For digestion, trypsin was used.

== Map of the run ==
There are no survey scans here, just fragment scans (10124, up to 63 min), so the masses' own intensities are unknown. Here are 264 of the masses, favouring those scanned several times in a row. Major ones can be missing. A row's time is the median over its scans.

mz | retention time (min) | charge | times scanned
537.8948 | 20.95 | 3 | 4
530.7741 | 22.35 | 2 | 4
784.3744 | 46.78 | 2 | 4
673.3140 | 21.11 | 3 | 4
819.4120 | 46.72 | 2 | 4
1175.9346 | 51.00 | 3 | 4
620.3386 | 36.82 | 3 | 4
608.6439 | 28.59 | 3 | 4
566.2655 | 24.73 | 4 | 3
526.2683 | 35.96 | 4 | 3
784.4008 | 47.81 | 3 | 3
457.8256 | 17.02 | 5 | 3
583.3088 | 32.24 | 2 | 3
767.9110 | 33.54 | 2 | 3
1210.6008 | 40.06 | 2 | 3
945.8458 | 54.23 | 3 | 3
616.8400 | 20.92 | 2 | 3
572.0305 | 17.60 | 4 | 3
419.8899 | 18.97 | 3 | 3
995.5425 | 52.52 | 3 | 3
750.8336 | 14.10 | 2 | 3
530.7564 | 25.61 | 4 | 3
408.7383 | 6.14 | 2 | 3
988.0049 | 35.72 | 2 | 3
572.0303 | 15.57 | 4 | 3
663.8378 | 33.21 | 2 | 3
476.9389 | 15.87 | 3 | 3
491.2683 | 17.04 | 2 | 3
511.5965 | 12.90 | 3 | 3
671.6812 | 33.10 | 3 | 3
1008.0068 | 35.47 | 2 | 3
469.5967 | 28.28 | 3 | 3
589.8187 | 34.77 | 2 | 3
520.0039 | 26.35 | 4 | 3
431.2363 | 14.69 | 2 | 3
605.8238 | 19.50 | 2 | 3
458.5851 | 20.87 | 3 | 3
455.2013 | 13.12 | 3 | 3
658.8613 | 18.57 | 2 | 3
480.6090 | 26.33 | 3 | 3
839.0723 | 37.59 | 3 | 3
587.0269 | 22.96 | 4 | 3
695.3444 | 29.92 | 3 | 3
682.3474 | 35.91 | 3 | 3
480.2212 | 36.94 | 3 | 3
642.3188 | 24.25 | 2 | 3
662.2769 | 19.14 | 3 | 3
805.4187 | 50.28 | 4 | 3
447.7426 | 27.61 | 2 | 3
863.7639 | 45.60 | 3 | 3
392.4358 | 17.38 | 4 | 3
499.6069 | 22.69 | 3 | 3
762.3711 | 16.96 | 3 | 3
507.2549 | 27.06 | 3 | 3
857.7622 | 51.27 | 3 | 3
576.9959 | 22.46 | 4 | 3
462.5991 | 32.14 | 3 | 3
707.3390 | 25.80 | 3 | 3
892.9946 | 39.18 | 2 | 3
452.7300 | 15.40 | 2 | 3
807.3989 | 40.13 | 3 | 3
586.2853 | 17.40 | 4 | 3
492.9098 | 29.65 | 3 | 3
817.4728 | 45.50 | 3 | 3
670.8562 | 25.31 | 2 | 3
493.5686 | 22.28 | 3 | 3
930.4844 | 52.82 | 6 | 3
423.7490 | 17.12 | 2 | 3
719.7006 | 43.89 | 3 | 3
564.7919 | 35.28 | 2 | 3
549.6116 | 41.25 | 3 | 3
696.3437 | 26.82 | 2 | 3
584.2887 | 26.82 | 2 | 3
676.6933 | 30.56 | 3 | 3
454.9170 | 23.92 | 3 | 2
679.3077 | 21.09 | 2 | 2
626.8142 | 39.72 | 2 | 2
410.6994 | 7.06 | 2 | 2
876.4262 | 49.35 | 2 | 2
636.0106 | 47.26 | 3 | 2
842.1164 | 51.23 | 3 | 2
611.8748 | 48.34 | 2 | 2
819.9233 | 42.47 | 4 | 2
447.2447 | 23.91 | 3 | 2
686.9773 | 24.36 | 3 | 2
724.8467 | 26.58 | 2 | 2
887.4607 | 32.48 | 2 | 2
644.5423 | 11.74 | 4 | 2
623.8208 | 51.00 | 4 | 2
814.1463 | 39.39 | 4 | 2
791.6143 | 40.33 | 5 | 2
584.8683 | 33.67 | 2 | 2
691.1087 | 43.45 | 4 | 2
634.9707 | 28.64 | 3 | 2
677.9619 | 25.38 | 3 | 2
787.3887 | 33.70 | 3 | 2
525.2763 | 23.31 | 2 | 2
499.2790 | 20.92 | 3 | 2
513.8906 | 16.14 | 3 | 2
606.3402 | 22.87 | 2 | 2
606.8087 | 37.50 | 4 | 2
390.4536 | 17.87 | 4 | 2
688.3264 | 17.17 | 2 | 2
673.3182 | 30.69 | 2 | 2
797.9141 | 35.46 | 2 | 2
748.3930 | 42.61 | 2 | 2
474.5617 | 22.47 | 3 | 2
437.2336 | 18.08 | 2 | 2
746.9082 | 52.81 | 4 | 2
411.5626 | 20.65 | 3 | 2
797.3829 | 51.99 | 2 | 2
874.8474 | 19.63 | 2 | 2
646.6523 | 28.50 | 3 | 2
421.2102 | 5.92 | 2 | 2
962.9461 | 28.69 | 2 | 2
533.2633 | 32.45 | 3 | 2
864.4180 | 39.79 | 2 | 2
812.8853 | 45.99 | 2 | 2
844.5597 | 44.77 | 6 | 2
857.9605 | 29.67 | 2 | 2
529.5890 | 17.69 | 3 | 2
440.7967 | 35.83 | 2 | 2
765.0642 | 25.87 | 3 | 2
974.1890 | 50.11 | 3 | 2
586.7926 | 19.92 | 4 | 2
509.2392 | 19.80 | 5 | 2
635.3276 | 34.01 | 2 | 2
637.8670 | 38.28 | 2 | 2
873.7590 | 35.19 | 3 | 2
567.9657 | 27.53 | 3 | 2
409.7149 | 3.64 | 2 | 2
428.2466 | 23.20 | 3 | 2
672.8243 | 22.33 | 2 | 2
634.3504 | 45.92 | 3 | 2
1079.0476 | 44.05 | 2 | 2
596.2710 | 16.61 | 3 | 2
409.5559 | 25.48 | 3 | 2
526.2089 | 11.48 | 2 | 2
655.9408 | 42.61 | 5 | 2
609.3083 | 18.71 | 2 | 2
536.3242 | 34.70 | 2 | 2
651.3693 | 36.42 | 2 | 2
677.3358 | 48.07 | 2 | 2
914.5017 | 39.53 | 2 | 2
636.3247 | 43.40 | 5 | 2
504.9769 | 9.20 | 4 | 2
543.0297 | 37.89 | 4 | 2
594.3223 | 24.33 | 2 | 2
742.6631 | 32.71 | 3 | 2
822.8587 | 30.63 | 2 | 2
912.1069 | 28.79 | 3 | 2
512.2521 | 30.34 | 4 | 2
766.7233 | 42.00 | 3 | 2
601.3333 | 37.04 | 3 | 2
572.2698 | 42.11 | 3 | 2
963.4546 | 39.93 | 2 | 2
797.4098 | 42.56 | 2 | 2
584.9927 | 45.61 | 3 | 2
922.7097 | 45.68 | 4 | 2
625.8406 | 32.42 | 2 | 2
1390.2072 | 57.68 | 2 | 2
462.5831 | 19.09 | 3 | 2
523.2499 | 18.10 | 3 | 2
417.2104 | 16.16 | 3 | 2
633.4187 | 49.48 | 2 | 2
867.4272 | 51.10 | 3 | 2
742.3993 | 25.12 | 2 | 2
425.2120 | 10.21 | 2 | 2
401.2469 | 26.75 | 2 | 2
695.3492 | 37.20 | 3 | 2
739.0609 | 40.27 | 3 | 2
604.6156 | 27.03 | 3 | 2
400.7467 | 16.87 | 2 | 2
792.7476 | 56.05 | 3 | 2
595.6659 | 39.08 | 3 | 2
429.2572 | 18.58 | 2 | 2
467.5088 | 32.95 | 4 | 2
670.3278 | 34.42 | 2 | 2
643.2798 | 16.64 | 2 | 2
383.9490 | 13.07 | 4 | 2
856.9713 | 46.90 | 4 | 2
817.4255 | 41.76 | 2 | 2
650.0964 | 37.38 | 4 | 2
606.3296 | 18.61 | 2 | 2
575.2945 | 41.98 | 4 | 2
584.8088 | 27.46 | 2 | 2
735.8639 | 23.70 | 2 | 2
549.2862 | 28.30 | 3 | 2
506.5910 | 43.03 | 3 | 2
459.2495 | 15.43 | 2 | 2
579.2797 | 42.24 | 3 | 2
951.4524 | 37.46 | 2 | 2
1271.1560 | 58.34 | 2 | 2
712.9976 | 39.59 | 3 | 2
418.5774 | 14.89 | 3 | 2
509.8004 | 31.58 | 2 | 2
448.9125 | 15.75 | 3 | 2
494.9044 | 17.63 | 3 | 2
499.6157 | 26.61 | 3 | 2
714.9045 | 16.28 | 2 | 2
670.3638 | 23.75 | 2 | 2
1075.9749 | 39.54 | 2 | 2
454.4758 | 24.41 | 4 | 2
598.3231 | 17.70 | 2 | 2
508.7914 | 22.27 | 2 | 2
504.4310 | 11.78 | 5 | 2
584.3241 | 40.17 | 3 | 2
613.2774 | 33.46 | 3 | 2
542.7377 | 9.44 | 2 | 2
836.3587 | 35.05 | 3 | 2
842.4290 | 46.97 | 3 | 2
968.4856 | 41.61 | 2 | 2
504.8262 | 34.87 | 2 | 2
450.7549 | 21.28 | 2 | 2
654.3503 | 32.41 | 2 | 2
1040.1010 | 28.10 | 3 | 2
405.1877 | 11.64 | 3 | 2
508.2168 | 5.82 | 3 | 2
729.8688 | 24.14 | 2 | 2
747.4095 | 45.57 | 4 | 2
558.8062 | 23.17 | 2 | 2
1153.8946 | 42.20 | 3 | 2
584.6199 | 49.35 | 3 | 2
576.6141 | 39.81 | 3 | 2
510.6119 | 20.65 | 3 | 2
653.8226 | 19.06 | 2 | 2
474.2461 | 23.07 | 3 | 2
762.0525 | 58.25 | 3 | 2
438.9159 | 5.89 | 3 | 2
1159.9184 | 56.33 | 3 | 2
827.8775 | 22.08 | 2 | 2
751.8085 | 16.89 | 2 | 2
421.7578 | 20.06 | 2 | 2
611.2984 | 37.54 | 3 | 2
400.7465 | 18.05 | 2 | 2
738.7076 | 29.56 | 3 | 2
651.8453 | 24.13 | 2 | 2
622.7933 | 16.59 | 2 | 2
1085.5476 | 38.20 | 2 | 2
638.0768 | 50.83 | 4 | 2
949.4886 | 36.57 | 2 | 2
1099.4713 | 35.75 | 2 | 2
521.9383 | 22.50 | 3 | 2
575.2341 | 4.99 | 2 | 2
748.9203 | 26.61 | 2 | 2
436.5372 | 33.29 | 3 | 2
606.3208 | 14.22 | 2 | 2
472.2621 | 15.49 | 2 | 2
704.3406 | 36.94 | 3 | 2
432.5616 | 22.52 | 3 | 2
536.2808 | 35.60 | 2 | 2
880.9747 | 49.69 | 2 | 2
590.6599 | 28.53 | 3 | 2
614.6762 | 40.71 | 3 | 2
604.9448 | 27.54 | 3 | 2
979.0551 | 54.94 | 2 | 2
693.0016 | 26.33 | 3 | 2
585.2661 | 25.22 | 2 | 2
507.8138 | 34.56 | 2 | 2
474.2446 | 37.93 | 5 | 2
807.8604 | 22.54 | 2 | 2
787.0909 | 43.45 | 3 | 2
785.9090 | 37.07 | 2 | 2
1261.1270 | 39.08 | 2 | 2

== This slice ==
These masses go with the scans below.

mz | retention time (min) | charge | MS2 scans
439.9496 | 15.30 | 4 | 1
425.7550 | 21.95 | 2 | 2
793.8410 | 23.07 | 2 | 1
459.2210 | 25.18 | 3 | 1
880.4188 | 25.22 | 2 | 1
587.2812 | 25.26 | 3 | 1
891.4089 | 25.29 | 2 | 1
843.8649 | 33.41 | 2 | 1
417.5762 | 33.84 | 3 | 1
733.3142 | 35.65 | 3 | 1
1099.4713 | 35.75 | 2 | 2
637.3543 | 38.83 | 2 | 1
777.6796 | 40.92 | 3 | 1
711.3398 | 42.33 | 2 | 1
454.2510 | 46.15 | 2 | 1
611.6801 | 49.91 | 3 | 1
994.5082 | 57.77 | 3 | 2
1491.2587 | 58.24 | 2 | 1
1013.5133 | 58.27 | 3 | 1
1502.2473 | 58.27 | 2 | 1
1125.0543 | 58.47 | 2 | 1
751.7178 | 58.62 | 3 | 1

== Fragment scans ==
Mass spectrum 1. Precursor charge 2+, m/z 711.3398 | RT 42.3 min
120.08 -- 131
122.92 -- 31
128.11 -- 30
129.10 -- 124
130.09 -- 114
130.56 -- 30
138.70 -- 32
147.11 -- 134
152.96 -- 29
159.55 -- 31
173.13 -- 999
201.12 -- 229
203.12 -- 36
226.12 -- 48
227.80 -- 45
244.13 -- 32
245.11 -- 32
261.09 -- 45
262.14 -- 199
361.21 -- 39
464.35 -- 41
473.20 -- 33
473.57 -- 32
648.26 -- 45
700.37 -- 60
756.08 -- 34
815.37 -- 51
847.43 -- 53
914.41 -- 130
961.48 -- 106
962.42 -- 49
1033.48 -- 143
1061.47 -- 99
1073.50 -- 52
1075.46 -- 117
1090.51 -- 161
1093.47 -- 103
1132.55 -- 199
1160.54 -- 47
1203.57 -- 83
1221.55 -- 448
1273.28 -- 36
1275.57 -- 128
Best candidate: not identified

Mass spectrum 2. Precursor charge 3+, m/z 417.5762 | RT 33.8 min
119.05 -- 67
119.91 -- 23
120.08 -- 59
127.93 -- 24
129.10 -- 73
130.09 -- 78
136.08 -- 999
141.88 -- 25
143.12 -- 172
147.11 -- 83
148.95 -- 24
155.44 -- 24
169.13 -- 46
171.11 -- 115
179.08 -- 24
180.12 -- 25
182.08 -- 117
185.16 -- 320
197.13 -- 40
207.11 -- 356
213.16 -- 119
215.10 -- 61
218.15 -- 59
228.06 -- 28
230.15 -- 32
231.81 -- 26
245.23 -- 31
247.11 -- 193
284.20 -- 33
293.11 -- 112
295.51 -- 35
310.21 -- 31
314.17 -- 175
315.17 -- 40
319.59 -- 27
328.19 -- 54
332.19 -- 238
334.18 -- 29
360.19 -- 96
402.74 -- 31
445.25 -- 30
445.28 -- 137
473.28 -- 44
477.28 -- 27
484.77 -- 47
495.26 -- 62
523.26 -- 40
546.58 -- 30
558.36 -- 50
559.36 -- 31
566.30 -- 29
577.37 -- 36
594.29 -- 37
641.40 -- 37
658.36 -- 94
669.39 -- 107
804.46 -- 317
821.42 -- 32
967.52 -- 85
Best candidate: LVAYYT[Dehydrated]LINAK (90%)
Peaks accounted for: 136.08 immonium Y, 185.16 a2+, 804.46 y7+, 332.19 y3+, 247.11 int(YT[Dehydrated]), 143.12 int(VA-CO), 445.28 y4+, 213.16 b2+, 171.11 int(VA), 360.19 int(YT[Dehydrated]L), 967.52 y8+, 147.11 y1+, 130.09 y1-NH3+, 129.10 y1-H2O+, 218.15 y2+, 558.36 y5+, 169.13 int(T[Dehydrated]L-CO), 473.28 int(YT[Dehydrated]LI), 197.13 int(T[Dehydrated]L), 523.26 int(YYT[Dehydrated]L), 315.17 y3-NH3+, 641.40 y6+, 284.20 b3+, 402.74 y7++, 310.21 int(T[Dehydrated]LI), 334.18 int(VAY)

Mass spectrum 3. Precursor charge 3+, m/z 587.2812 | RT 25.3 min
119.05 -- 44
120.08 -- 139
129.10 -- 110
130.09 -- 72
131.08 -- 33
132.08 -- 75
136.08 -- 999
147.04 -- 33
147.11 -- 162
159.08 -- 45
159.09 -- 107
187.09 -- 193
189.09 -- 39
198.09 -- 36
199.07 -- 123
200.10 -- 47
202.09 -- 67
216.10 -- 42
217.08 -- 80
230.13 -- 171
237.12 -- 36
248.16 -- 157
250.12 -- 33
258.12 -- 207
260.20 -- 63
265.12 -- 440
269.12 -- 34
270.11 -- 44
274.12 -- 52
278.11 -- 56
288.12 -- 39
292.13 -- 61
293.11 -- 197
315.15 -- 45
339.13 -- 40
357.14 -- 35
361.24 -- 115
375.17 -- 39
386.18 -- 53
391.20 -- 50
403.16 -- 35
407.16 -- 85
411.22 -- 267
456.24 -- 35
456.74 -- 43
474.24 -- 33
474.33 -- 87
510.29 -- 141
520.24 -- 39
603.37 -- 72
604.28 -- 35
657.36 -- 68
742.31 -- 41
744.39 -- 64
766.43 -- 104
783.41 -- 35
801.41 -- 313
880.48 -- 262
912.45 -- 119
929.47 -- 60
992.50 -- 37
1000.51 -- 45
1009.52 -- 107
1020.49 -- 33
Best candidate: AWQSASEAQGSFVYTK (99%)
Peaks accounted for: 136.08 immonium Y, 265.12 int(YT), 801.41 y7+, 411.22 y3+, 258.12 b2+, 230.13 a2+, 147.11 y1+, 248.16 y2+, 510.29 y4+, 120.08 immonium F, 199.07 int(SE-H2O), 912.45 y8-NH3+, 129.10 y1-H2O+, 159.09 immonium W, 217.08 int(SE), 130.09 y1-NH3+, 657.36 y5+, 744.39 y6+, 292.13 int(GSF), 929.47 y8+, 386.18 b3+, 274.12 int(GSF-H2O), 391.20 int(GSFV), 200.10 int(AQ), 159.08 int(SA), 1000.51 y9+, 315.15 int(WQ), 270.11 int(ASE-H2O), 216.10 int(QS), 742.31 b7-H2O+, 189.09 int(SE-CO), 288.12 int(ASE), 237.12 int(YT-CO), 198.09 int(QS-H2O), 783.41 y7-H2O+, 456.24 y8-H2O++, 131.08 int(SA-CO)

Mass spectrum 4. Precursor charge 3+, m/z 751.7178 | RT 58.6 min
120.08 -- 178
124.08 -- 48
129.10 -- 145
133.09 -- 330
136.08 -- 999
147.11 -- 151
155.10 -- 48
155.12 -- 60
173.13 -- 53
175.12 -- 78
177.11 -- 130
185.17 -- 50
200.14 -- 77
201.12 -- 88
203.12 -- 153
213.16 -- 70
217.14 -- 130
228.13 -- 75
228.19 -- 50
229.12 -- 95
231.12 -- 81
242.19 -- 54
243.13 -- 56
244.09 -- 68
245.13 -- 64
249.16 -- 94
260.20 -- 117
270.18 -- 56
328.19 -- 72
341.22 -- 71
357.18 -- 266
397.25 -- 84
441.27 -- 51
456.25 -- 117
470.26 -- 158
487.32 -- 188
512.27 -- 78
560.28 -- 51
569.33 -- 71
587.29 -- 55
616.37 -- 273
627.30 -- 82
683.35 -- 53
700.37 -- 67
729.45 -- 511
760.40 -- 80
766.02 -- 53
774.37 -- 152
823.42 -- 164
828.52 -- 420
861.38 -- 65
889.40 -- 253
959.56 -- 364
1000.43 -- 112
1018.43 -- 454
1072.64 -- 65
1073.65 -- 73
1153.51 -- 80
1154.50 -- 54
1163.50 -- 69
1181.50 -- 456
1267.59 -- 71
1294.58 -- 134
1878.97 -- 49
Best candidate: [Delta:H(2)C(2)]-KLEDDFDEYIMVIENIIK (80%)
Peaks accounted for: 136.08 immonium Y, 729.45 y6+, 1181.50 b9+, 1018.43 b8+, 828.52 y7+, 959.56 y8+, 616.37 y5+, 357.18 int(IEN), 889.40 b7+, 487.32 y4+, 120.08 immonium F, 470.26 int(IENI), 203.12 int(MV-CO), 774.37 b6+, 147.11 y1+, 129.10 y1-H2O+, 1294.58 b10+, 217.14 int(IM-CO), 260.20 y2+, 456.25 int(VIEN), 1000.43 b8-H2O+, 397.25 b3+, 627.30 b5+, 231.12 int(MV), 512.27 b4+, 200.14 int(NI-CO), 228.13 int(NI), 1073.65 y9+ isotope, 341.22 int(NII), 213.16 int(VI), 1163.50 b9-H2O+, 244.09 int(EN), 1072.64 y9+, 245.13 int(IM), 155.12 b1+, 243.13 int(LE), 242.19 y2-H2O+, 185.17 int(VI-CO)

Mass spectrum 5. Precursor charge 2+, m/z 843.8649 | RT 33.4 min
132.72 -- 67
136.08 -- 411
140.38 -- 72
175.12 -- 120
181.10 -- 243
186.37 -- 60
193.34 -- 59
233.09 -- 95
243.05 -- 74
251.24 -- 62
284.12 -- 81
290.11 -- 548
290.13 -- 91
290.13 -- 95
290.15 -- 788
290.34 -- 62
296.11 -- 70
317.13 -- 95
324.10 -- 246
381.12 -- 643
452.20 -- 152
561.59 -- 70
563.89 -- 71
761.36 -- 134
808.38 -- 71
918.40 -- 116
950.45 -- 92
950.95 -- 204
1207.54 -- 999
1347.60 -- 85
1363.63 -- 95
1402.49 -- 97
Best candidate: YC[Carbamidomethyl]GVPGEYWLGN[Deamidated]DR (90%)
Peaks accounted for: 1207.54 y10+, 290.15 y2+, 381.12 b3+, 136.08 immonium Y, 324.10 b2+, 761.36 y6+, 175.12 y1+, 317.13 int(C[Carbamidomethyl]GV), 1363.63 y12+, 284.12 int(PGE), 296.11 a2+

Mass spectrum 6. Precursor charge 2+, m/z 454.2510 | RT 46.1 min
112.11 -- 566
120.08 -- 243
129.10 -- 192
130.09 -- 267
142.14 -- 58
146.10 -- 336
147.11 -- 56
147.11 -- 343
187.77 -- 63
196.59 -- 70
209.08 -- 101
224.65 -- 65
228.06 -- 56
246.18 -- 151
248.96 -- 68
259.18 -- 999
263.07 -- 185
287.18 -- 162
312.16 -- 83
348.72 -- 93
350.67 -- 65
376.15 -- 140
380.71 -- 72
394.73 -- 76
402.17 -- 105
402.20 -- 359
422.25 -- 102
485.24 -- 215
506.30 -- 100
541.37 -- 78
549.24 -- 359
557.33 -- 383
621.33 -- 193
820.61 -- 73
Best candidate: [Delta:H(2)C(2)]-FLDM[Oxidation]LVK (90%)
Peaks accounted for: 259.18 a2+, 557.33 y5-CH4SO+, 402.20 b3+, 549.24 b4+, 147.11 y1+, 146.10 a1+, 130.09 y1-NH3+, 120.08 immonium F, 485.24 b4-CH4SO+, 621.33 y5+, 129.10 y1-H2O+, 263.07 int(DM[Oxidation]), 287.18 b2+, 246.18 y2+, 376.15 int(LDM[Oxidation]), 422.25 parent-CH4SO++, 506.30 y4+

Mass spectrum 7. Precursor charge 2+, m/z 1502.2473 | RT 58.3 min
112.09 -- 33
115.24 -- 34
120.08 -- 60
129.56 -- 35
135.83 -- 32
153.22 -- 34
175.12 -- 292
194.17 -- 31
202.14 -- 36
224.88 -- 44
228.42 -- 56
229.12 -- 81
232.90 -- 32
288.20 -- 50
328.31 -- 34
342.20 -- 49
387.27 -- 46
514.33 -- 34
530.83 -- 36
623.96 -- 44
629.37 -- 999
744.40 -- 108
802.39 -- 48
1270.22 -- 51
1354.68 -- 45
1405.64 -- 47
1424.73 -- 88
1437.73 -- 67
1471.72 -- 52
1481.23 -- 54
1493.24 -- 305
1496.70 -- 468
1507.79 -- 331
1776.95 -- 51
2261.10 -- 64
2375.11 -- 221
Best candidate: EVIFNSLLC[Carbamidomethyl]PSVDFVFLGAEDGGQVLR with a sodium ion in place of a proton (+21.982 Da) (unlocalised) (40%)
Peaks accounted for: 629.37 y6+, 1496.70 b13+, 1507.79 y14+, 1493.24 parent-H2O++, 175.12 y1+, 2375.11 b21+, 744.40 y7+, 229.12 b2+, 1437.73 y26++, 120.08 immonium F, 288.20 y2+, 342.20 b3+, 387.27 y3+, 112.09 immonium R-NH3

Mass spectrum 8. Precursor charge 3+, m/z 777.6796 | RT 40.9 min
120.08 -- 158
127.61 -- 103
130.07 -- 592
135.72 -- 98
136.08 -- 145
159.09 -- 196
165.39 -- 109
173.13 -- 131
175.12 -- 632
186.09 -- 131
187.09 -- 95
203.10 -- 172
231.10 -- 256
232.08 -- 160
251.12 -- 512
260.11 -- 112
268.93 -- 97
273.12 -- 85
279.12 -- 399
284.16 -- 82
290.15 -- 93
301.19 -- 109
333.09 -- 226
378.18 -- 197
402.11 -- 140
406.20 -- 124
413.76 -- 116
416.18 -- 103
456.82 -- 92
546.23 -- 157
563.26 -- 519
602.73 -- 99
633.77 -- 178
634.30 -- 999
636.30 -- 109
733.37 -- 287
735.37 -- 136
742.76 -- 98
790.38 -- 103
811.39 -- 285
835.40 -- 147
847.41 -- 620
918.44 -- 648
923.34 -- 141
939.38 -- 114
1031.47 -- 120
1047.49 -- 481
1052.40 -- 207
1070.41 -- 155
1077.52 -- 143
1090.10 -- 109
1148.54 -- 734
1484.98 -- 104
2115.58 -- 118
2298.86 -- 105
Best candidate: MFVC[Carbamidomethyl]GDSWSITEANVAC[Carbamidomethyl]IDR (99%)
Peaks accounted for: 634.30 y5+, 1148.54 y10+, 918.44 y8+, 175.12 y1+, 847.41 y7+, 563.26 y4+, 251.12 a2+, 1047.49 y9+, 279.12 b2+, 733.37 y6+, 811.39 y14++, 231.10 int(TE), 333.09 int(C[Carbamidomethyl]GD), 1052.40 b9-H2O+, 378.18 b3+, 159.09 immonium W, 203.10 int(TE-CO), 232.08 int(AC[Carbamidomethyl]), 120.08 immonium F, 546.23 y4-NH3+, 1070.41 b9+, 186.09 int(AN), 260.11 int(VC[Carbamidomethyl]), 416.18 int(TEAN), 290.15 y2+, 273.12 y2-NH3+

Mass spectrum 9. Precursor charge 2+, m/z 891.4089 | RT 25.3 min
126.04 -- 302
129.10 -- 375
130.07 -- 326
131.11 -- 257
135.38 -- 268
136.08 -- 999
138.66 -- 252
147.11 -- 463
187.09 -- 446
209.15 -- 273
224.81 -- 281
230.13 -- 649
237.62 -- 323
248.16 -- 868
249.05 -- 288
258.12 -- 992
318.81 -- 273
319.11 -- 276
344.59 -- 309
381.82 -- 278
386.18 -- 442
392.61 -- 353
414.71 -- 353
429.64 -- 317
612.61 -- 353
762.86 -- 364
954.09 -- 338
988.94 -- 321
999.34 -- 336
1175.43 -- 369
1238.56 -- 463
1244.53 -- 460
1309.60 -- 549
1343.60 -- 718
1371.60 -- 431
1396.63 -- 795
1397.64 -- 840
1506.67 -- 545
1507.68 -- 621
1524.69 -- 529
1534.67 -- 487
Best candidate: AWQSASEAQGSFVYTK, carrying a sodium ion in place of a proton (+21.982 Da) at an undetermined site (40%)
Peaks accounted for: 136.08 immonium Y, 258.12 b2+, 248.16 y2+, 1397.64 y13+ isotope, 1396.63 y13+, 1343.60 a13+, 230.13 a2+, 1507.68 y14-NH3+, 1309.60 y12+, 1506.67 y14-H2O+, 1524.69 y14+, 1534.67 b14+, 147.11 y1+, 1238.56 y11+, 386.18 b3+, 1371.60 b13+, 129.10 y1-H2O+, 762.86 y14++

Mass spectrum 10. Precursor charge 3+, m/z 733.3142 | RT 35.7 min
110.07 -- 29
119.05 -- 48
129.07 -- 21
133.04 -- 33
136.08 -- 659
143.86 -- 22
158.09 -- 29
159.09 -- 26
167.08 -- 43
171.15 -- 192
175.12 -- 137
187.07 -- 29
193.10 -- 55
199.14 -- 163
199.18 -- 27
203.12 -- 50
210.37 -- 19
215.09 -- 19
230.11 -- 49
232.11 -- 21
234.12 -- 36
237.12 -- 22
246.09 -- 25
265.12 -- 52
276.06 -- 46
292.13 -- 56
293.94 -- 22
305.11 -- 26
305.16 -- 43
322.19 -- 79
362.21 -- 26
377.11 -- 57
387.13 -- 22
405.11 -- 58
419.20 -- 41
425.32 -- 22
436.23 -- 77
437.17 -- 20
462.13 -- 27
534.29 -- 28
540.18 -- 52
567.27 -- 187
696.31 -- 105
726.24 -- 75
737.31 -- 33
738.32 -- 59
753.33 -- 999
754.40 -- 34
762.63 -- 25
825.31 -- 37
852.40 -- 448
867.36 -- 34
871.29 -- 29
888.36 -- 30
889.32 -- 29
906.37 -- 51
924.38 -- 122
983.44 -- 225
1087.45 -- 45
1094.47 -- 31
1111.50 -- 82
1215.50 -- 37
Best candidate: VVYTC[Carbamidomethyl]DEGYQMVGEMNFR (99%)
Peaks accounted for: 753.33 y6+, 136.08 immonium Y, 852.40 y7+, 983.44 y8+, 171.15 a2+, 567.27 y4+, 199.14 b2+, 175.12 y1+, 924.38 b8+, 696.31 y5+, 1111.50 y9+, 322.19 y2+, 436.23 y3+, 738.32 b6+, 405.11 int(C[Carbamidomethyl]DE), 377.11 int(TC[Carbamidomethyl]D), 292.13 int(YQ), 265.12 int(YT), 540.18 int(YTC[Carbamidomethyl]D), 906.37 b8-H2O+, 276.06 int(C[Carbamidomethyl]D), 1087.45 b9+, 305.16 y2-NH3+, 419.20 y3-NH3+, 1215.50 b10+, 867.36 b7+, 133.04 immonium C(cam), 1094.47 y9-NH3+, 158.09 y1-NH3+, 187.07 int(EG), 462.13 int(C[Carbamidomethyl]DEG), 362.21 b3+, 246.09 int(MN), 237.12 int(YT-CO)

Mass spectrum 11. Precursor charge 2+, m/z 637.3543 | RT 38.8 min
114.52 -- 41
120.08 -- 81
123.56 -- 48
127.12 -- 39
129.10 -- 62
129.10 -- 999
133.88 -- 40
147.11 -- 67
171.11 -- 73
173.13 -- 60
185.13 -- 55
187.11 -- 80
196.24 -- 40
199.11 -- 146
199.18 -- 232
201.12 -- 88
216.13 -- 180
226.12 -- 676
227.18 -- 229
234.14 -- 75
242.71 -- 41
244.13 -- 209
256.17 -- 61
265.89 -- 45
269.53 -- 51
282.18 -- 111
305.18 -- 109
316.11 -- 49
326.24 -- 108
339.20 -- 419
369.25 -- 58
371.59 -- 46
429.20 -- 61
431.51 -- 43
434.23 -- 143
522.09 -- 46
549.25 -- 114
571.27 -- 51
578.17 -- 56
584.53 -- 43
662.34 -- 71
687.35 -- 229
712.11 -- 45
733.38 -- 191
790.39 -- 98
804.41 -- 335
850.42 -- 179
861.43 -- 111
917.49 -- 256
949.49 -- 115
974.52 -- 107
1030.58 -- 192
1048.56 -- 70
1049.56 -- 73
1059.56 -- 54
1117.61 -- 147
Best candidate: no peptide assigned

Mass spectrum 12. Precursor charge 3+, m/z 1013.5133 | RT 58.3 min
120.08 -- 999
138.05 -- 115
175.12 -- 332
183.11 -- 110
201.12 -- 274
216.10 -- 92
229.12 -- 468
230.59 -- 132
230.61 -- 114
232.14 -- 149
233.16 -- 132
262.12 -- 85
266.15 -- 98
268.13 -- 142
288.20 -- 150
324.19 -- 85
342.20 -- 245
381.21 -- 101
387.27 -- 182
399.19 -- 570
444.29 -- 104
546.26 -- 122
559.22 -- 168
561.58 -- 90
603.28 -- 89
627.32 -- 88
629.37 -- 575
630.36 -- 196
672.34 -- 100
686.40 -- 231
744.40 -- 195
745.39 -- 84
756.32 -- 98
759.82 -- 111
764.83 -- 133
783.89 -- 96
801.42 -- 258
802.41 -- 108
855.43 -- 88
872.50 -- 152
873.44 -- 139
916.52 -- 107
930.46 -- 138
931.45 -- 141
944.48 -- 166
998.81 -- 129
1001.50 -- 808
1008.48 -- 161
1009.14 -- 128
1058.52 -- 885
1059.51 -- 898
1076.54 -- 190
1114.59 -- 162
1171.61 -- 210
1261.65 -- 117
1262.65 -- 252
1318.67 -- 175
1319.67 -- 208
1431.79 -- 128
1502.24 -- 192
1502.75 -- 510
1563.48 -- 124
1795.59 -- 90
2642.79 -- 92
Best candidate: EVIFNSLLC[Carbamidomethyl]PSVD[Carbamidomethyl]FVFLGAEDGGQVLR (35%); else EVIFNSLLC[Carbamidomethyl]PSVDFVFLGAED[Carbamidomethyl]GGQVLR (15%); else EVIFNSLLC[Carbamidomethyl]PSVDFVFLGAE[Carbamidomethyl]DGGQVLR (10%)
The site of the modification is ambiguous.
Peaks accounted for (best match): 120.08 immonium F, 1059.51 b9-NH3+, 1001.50 y10+, 629.37 y6+, 229.12 b2+, 175.12 y1+, 201.12 a2+, 342.20 b3+, 744.40 y7+, 1076.54 b9+, 387.27 y3+, 944.48 y9+, 1114.59 y11+, 288.20 y2+, 873.44 y8+, 1261.65 y12+, 916.52 b8+, 672.34 b6-H2O+, 603.28 int(PSVD[Carbamidomethyl]F), 855.43 y8-H2O+, 324.19 b3-H2O+, 262.12 int(FN), 745.39 y14-H2O++

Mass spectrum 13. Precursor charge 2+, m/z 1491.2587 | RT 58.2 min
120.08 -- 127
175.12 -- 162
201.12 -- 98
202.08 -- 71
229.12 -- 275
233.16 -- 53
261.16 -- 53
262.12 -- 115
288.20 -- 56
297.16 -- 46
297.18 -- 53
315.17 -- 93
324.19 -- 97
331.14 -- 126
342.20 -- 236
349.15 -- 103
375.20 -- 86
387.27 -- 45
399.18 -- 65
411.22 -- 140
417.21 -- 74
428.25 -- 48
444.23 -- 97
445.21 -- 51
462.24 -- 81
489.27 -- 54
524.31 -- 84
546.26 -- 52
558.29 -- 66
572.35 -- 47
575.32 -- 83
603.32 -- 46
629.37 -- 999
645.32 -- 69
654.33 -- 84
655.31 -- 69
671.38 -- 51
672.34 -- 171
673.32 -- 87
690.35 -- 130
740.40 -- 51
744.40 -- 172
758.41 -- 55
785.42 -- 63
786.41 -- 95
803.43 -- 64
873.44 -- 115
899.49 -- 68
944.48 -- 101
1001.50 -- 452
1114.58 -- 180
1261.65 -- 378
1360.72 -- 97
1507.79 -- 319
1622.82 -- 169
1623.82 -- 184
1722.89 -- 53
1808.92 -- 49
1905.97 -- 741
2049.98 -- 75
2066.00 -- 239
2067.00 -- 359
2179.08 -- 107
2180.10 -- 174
Best candidate: EVIFNSLLC[Carbamidomethyl]PSVDFVFLGAEDGGQVLR (99%)
Peaks accounted for: 629.37 y6+, 1905.97 y18+, 1001.50 y10+, 1261.65 y12+, 2067.00 y19+ isotope, 1507.79 y14+, 229.12 b2+, 2066.00 y19+, 342.20 b3+, 1623.82 y15+ isotope, 1114.58 y11+, 2180.10 y20+ isotope, 744.40 y7+, 672.34 b6-H2O+, 1622.82 y15+, 175.12 y1+, 690.35 b6+, 120.08 immonium F, 331.14 int(FNS-H2O), 262.12 int(FN), 873.44 y8+, 2179.08 y20+, 349.15 int(FNS), 944.48 y9+, 201.12 a2+, 1360.72 y13+, 324.19 b3-H2O+, 786.41 b7-NH3+, 315.17 int(NSL), 673.32 b6-NH3+, 375.20 int(IFN), 575.32 a5+, 462.24 int(IFNS), 202.08 int(NS), 645.32 int(PSVDFV), 899.49 b8-NH3+, 399.18 int(PSVD), 803.43 b7+, 785.42 b7-H2O+, 288.20 y2+, 489.27 b4+, 233.16 int(IF-CO), 261.16 int(IF), 546.26 int(PSVDF), 1808.92 y17+, 428.25 int(NSLL), 572.35 y5+, 297.16 int(NSL-H2O), 603.32 b5+, 387.27 y3+

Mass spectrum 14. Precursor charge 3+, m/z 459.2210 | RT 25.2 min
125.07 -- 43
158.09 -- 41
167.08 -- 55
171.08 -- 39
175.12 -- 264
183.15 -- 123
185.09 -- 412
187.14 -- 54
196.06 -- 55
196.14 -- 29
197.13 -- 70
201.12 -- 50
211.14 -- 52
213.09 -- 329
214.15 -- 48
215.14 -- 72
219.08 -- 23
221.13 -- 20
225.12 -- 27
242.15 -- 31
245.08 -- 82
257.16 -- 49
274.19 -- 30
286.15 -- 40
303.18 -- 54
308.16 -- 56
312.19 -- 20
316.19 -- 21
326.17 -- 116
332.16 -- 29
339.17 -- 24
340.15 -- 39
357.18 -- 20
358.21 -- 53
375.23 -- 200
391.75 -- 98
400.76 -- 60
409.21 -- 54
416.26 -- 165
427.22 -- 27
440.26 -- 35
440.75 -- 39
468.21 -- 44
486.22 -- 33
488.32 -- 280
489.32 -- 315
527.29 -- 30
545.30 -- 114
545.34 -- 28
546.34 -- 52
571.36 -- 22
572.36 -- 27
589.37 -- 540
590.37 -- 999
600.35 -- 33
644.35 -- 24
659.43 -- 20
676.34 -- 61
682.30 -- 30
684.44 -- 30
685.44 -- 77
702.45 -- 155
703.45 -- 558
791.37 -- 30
Best candidate: QIDEVDMELQR (99%)
Peaks accounted for: 175.12 y1+, 416.26 y3+, 545.30 y4+, 676.34 y5+, 303.18 y2+, 214.15 a2+, 468.21 b4-H2O+, 158.09 y1-NH3+, 286.15 y2-NH3+, 340.15 b3-NH3+, 486.22 b4+, 242.15 b2+, 682.30 b6-H2O+, 791.37 y6+, 527.29 y4-H2O+, 225.12 b2-NH3+, 339.17 b3-H2O+, 357.18 b3+
Further peaks fit a co-eluting peptide: DPLTITVR/2 at m/z 457.77, with 213.09 b2+, 274.19 y2+, 326.17 b3+, 375.23 y3+, 427.22 b4+, 488.32 y4+, 589.37 y5+, 702.45 y6+

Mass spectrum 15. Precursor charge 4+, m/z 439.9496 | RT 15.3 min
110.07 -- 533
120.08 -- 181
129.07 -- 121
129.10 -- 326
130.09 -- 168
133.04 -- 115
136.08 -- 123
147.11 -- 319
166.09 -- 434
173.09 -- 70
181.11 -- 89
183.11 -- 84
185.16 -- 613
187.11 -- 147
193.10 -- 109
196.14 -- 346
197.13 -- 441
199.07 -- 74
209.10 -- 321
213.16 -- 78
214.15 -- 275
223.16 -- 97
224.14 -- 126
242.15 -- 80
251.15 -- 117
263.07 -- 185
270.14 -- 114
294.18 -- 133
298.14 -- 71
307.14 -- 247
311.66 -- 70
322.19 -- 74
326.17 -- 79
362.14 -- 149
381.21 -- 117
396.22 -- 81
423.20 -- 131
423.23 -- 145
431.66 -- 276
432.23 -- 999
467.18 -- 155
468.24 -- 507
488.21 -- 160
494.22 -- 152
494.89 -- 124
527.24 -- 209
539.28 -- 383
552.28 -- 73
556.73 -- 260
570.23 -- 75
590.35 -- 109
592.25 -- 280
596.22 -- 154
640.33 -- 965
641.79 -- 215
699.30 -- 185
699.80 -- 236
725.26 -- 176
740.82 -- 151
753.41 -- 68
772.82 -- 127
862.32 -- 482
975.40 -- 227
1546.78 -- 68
Best candidate: LVM[Oxidation]DVAHIHEEC[Carbamidomethyl]C[Carbamidomethyl]K (99%)
Peaks accounted for: 185.16 a2+, 110.07 immonium H, 862.32 y6+, 129.10 y1-H2O+, 147.11 y1+, 592.25 y9++, 431.66 y6++, 556.73 y8++, 307.14 y2+, 699.80 y11++ isotope, 975.40 y7+, 641.79 y10++, 699.30 y11++, 725.26 y5+, 130.09 y1-NH3+, 488.21 y7++, 467.18 y3+, 596.22 y4+, 740.82 y12-CH4SO++, 362.14 int(VM[Oxidation]D), 423.20 int(DVAH), 772.82 y12++, 133.04 immonium C(cam), 213.16 b2+, 322.19 int(AHI)

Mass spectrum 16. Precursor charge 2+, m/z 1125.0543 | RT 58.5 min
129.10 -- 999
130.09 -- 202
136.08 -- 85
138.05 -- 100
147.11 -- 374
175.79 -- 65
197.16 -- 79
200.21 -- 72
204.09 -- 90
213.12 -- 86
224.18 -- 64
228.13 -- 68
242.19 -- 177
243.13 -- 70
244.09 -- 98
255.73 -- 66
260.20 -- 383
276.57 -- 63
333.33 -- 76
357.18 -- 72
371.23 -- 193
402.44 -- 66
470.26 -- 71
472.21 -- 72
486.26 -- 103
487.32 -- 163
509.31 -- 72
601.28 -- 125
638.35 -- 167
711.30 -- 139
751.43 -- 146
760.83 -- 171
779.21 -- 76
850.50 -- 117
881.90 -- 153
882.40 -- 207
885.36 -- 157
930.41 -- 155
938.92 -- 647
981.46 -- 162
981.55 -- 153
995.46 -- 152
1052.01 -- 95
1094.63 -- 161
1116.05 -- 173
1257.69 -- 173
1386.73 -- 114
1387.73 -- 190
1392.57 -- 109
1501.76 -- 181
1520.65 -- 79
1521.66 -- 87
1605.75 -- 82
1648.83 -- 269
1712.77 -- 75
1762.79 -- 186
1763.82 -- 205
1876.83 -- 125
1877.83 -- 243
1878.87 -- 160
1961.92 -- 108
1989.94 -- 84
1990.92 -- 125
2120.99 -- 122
Best candidate: KLEDDFDEYIMVIENIIK with a sodium ion in place of a proton (+21.982 Da) (unlocalised) (90%)
Peaks accounted for: 129.10 y1-H2O+, 938.92 b15++, 260.20 y2+, 147.11 y1+, 1648.83 y13+, 1877.83 b15+ isotope, 882.40 b14++ isotope, 130.09 y1-NH3+, 371.23 b3+, 1387.73 y11+ isotope, 1762.79 b14+, 1501.76 y12+, 242.19 b2+, 1257.69 y10+, 1116.05 parent-H2O++, 638.35 y5+, 487.32 y4+, 1094.63 y9+, 1878.87 y15+, 930.41 b15-NH3++, 881.90 b14++, 981.55 y8+, 995.46 b16++, 751.43 y6+, 1876.83 b15+, 601.28 b5+, 2120.99 y17+, 850.50 y7+, 1386.73 y11+, 486.26 b4+, 1052.01 b17++, 136.08 immonium Y, 243.13 int(LE), 228.13 int(NI), 224.18 b2-H2O+

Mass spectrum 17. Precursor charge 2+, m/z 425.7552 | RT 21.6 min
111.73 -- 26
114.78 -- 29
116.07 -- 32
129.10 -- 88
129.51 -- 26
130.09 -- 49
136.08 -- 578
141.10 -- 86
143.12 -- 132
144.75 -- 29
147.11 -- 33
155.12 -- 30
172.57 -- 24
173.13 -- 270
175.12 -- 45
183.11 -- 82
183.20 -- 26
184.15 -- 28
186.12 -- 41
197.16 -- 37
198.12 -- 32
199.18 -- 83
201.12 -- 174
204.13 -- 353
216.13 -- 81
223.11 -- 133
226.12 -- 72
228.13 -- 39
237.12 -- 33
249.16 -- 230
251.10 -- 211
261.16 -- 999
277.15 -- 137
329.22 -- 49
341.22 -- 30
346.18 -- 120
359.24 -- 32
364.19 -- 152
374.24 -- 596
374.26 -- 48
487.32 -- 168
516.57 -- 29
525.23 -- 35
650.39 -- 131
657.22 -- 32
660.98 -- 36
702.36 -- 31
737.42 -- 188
Best candidate: SLYLLNK (50%); else SIYILNK (50%)
The I/L forms fit the peaks equally well.
Peaks accounted for (best match): 261.16 y2+, 374.24 y3+, 136.08 immonium Y, 173.13 a2+, 249.16 int(LY-CO), 201.12 b2+, 487.32 y4+, 364.19 b3+, 277.15 int(LY), 650.39 y5+, 346.18 b3-H2O+, 129.10 y1-H2O+, 183.11 b2-H2O+, 130.09 y1-NH3+, 228.13 int(LN), 147.11 y1+, 341.22 int(LLN)

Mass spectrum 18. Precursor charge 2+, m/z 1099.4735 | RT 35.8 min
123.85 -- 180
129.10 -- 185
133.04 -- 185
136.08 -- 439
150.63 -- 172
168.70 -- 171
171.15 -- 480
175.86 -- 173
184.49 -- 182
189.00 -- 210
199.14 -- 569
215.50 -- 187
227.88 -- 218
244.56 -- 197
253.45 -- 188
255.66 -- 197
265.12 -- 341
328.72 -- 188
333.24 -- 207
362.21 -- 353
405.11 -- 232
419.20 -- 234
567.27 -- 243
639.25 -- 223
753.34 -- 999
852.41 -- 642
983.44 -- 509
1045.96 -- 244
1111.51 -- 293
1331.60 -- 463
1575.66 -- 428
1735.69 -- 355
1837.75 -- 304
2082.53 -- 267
Same neutral mass as scan 10, at another charge and at about the same time. The peaks in common include scan 10's b2+, b3+, y4+, y6+, y7+, y8+ and y9+.
Best candidate: VVYTC[Carbamidomethyl]DEGYQMVGEMNFR (99%)
Peaks accounted for: 753.34 y6+, 852.41 y7+, 199.14 b2+, 983.44 y8+, 171.15 a2+, 1331.60 y11+, 136.08 immonium Y, 1575.66 y13+, 1735.69 y14+, 362.21 b3+, 265.12 int(YT), 1111.51 y9+, 567.27 y4+, 419.20 y3-NH3+, 405.11 int(C[Carbamidomethyl]DE), 133.04 immonium C(cam)

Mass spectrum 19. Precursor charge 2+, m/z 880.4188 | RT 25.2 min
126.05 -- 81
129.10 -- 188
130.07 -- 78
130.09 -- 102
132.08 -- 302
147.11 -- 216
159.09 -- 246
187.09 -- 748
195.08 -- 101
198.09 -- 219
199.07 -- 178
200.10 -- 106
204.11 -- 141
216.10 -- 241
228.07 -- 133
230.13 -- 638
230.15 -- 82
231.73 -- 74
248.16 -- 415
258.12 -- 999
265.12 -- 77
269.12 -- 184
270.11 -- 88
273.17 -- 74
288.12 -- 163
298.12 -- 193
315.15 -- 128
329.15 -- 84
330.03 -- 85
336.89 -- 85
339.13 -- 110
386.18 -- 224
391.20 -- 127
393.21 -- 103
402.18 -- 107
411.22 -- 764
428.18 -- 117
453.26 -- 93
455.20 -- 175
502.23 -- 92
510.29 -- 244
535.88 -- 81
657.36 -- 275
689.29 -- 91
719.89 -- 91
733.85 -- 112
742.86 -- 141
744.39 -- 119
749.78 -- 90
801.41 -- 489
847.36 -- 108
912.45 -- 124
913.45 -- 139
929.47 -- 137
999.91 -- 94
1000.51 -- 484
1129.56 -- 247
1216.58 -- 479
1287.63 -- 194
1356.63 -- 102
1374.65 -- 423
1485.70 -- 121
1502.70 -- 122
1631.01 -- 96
The same neutral mass as scan 3, in a different charge state and at about the same time. Recurring here: that scan's y2+, y3+, y4+, y5+, y6+, y7+, y8+ and y9+.
Best candidate: AWQSASEAQGSFVYTK (99%)
Peaks accounted for: 258.12 b2+, 411.22 y3+, 230.13 a2+, 801.41 y7+, 1000.51 y9+, 1216.58 y11+, 1374.65 y13+, 248.16 y2+, 657.36 y5+, 1129.56 y10+, 159.09 immonium W, 510.29 y4+, 216.10 int(QS), 386.18 b3+, 198.09 int(QS-H2O), 147.11 y1+, 1287.63 y12+, 129.10 y1-H2O+, 455.20 b4-H2O+, 288.12 int(ASE), 742.86 y14-H2O++, 913.45 y8-NH3+ isotope, 929.47 y8+, 315.15 int(WQ), 391.20 int(GSFV), 912.45 y8-NH3+, 1485.70 y14-NH3+, 744.39 y6+, 402.18 int(WQS), 200.10 int(AQ), 393.21 y3-H2O+, 130.09 y1-NH3+, 1356.63 y13-H2O+, 270.11 int(ASE-H2O), 329.15 int(EAQ), 230.15 y2-H2O+, 265.12 int(YT)

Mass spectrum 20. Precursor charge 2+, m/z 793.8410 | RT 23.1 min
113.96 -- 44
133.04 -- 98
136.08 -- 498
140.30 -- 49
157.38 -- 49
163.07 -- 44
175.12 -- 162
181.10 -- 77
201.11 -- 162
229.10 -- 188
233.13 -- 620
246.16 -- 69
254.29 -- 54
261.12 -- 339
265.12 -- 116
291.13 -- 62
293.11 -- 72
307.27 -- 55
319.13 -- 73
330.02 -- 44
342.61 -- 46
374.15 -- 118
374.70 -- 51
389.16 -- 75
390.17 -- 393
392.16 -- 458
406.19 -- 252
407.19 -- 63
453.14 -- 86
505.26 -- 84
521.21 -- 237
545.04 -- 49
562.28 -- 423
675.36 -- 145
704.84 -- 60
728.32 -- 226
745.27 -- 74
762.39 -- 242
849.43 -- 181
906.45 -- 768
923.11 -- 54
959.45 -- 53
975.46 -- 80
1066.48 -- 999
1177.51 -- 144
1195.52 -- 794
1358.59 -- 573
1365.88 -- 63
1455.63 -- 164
Best candidate: MPYEC[Carbamidomethyl]GSSLGVC[Carbamidomethyl]AR (99%)
Peaks accounted for: 1066.48 y10+, 1195.52 y11+, 906.45 y9+, 233.13 int(PY-CO), 1358.59 y12+, 136.08 immonium Y, 392.16 b3+, 562.28 y5+, 390.17 int(PYE), 261.12 int(PY), 406.19 y3+, 762.39 y7+, 521.21 b4+, 728.32 y13++, 229.10 b2+, 849.43 y8+, 1455.63 y13+, 175.12 y1+, 201.11 a2+, 675.36 y6+, 1177.51 y11-H2O+, 374.15 b3-H2O+, 265.12 int(YE-CO), 133.04 immonium C(cam), 453.14 int(YEC[Carbamidomethyl]), 505.26 y4+, 389.16 y3-NH3+, 293.11 int(YE), 246.16 y2+

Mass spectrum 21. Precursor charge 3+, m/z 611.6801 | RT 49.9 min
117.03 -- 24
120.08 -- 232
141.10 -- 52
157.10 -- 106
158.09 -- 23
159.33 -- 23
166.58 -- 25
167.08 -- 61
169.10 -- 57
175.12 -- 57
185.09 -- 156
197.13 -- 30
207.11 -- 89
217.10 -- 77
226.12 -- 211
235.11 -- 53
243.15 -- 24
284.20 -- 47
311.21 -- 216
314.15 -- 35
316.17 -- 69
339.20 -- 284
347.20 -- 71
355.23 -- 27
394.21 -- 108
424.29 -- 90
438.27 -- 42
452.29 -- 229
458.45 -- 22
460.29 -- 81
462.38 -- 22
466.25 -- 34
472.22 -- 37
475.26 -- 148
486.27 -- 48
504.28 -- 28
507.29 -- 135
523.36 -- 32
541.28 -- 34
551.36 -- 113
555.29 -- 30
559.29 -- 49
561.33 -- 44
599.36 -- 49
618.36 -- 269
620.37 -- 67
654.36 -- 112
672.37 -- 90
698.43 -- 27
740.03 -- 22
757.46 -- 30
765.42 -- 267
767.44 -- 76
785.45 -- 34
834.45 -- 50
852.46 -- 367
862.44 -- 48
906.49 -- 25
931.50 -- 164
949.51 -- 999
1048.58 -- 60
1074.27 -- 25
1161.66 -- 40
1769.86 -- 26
Best candidate: FSVPAGILVPSFGTLTAR (99%)
Peaks accounted for: 949.51 y9+, 852.46 y8+, 339.20 int(PAGI), 618.36 y6+, 765.42 y7+, 120.08 immonium F, 452.29 int(PAGIL), 226.12 int(PAG), 931.50 y9-H2O+, 185.09 int(PS), 475.26 y9++, 551.36 int(PAGILV), 654.36 b7-H2O+, 157.10 int(PS-CO), 672.37 b7+, 207.11 a2+, 460.29 y4+, 217.10 b2-H2O+, 767.44 b8-H2O+, 347.20 y3+, 316.17 b3-H2O+, 167.08 int(PS-H2O), 1048.58 y10+, 169.10 int(PA), 175.12 y1+, 235.11 b2+, 141.10 int(PA-CO), 834.45 y8-H2O+, 559.29 b6+, 284.20 int(GIL), 561.33 y5+, 1161.66 y11+, 785.45 b8+, 466.25 y9-H2O++, 541.28 b6-H2O+, 197.13 int(VP), 757.46 a8+, 355.23 int(AGIL), 158.09 y1-NH3+

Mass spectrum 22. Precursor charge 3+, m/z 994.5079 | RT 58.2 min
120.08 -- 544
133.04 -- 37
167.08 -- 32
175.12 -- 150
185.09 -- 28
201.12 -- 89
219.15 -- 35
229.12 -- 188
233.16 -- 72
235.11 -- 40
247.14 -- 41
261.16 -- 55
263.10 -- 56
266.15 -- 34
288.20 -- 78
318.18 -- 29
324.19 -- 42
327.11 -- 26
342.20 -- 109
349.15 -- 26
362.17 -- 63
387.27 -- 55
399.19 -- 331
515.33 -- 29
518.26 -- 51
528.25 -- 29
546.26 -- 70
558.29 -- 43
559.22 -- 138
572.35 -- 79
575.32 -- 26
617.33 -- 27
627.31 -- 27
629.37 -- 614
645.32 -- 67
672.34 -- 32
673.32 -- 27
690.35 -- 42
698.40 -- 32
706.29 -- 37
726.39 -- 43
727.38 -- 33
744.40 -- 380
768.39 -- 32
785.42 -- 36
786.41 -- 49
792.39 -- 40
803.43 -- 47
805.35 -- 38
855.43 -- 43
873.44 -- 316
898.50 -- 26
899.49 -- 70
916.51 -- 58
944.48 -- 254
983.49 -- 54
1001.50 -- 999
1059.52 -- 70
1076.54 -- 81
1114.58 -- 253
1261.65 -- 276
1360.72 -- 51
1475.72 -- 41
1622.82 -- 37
Same neutral mass as scan 13, at another charge and at about the same time. The peaks in common include that scan's y7+, y8+, y9+, y10+, y11+, y12+, y13+ and y15+.
Best candidate: EVIFNSLLC[Carbamidomethyl]PSVDFVFLGAEDGGQVLR (98%)
Peaks accounted for: 1001.50 y10+, 629.37 y6+, 120.08 immonium F, 744.40 y7+, 399.19 int(PSVD), 873.44 y8+, 1261.65 y12+, 944.48 y9+, 1114.58 y11+, 229.12 b2+, 175.12 y1+, 342.20 b3+, 201.12 a2+, 1076.54 b9+, 572.35 y5+, 288.20 y2+, 233.16 int(IF-CO), 546.26 int(PSVDF), 899.49 b8-NH3+, 1059.52 b9-NH3+, 645.32 int(PSVDFV), 362.17 int(VDF), 916.51 b8+, 263.10 int(DF), 261.16 int(IF), 387.27 y3+, 983.49 y10-H2O+, 1360.72 y13+, 786.41 b7-NH3+, 803.43 b7+, 726.39 y7-H2O+, 855.43 y8-H2O+, 690.35 b6+, 324.19 b3-H2O+, 247.14 int(FV), 235.11 int(DF-CO), 133.04 immonium C(cam), 1622.82 y15+, 785.42 b7-H2O+, 219.15 int(FV-CO), 727.38 y7-NH3+, 167.08 int(PS-H2O), 318.18 int(FLG), 515.33 y4+, 185.09 int(PS), 673.32 b6-NH3+, 898.50 b8-H2O+, 349.15 int(FNS)

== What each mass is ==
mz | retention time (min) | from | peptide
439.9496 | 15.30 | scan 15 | LVM[Oxidation]DVAHIHEEC[Carbamidomethyl]C[Carbamidomethyl]K
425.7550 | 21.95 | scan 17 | SLYLLNK (I or L uncertain)
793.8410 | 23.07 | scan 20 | MPYEC[Carbamidomethyl]GSSLGVC[Carbamidomethyl]AR
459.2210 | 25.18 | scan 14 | QIDEVDMELQR
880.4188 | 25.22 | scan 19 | AWQSASEAQGSFVYTK
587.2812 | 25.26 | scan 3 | AWQSASEAQGSFVYTK
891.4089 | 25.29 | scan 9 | AWQSASEAQGSFVYTK plus a sodium ion in place of a proton (+21.982 Da), site not determined (only a guess)
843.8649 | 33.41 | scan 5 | YC[Carbamidomethyl]GVPGEYWLGN[Deamidated]DR
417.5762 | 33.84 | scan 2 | LVAYYT[Dehydrated]LINAK
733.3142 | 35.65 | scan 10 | VVYTC[Carbamidomethyl]DEGYQMVGEMNFR
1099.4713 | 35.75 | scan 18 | VVYTC[Carbamidomethyl]DEGYQMVGEMNFR
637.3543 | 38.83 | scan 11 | not assigned
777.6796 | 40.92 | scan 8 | MFVC[Carbamidomethyl]GDSWSITEANVAC[Carbamidomethyl]IDR
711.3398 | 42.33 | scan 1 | not assigned
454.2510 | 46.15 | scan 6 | [Delta:H(2)C(2)]-FLDM[Oxidation]LVK
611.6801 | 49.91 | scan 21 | FSVPAGILVPSFGTLTAR
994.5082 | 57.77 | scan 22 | EVIFNSLLC[Carbamidomethyl]PSVDFVFLGAEDGGQVLR
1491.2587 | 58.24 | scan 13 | EVIFNSLLC[Carbamidomethyl]PSVDFVFLGAEDGGQVLR
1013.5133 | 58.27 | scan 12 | EVIFNSLLC[Carbamidomethyl]PSVD[Carbamidomethyl]FVFLGAEDGGQVLR (only a guess)
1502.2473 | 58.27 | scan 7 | EVIFNSLLC[Carbamidomethyl]PSVDFVFLGAEDGGQVLR and a sodium ion in place of a proton (+21.982 Da), position not fixed by the fragments (only a guess)
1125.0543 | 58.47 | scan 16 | KLEDDFDEYIMVIENIIK, carrying a sodium ion in place of a proton (+21.982 Da) at an undetermined site
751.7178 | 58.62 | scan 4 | [Delta:H(2)C(2)]-KLEDDFDEYIMVIENIIK (uncertain)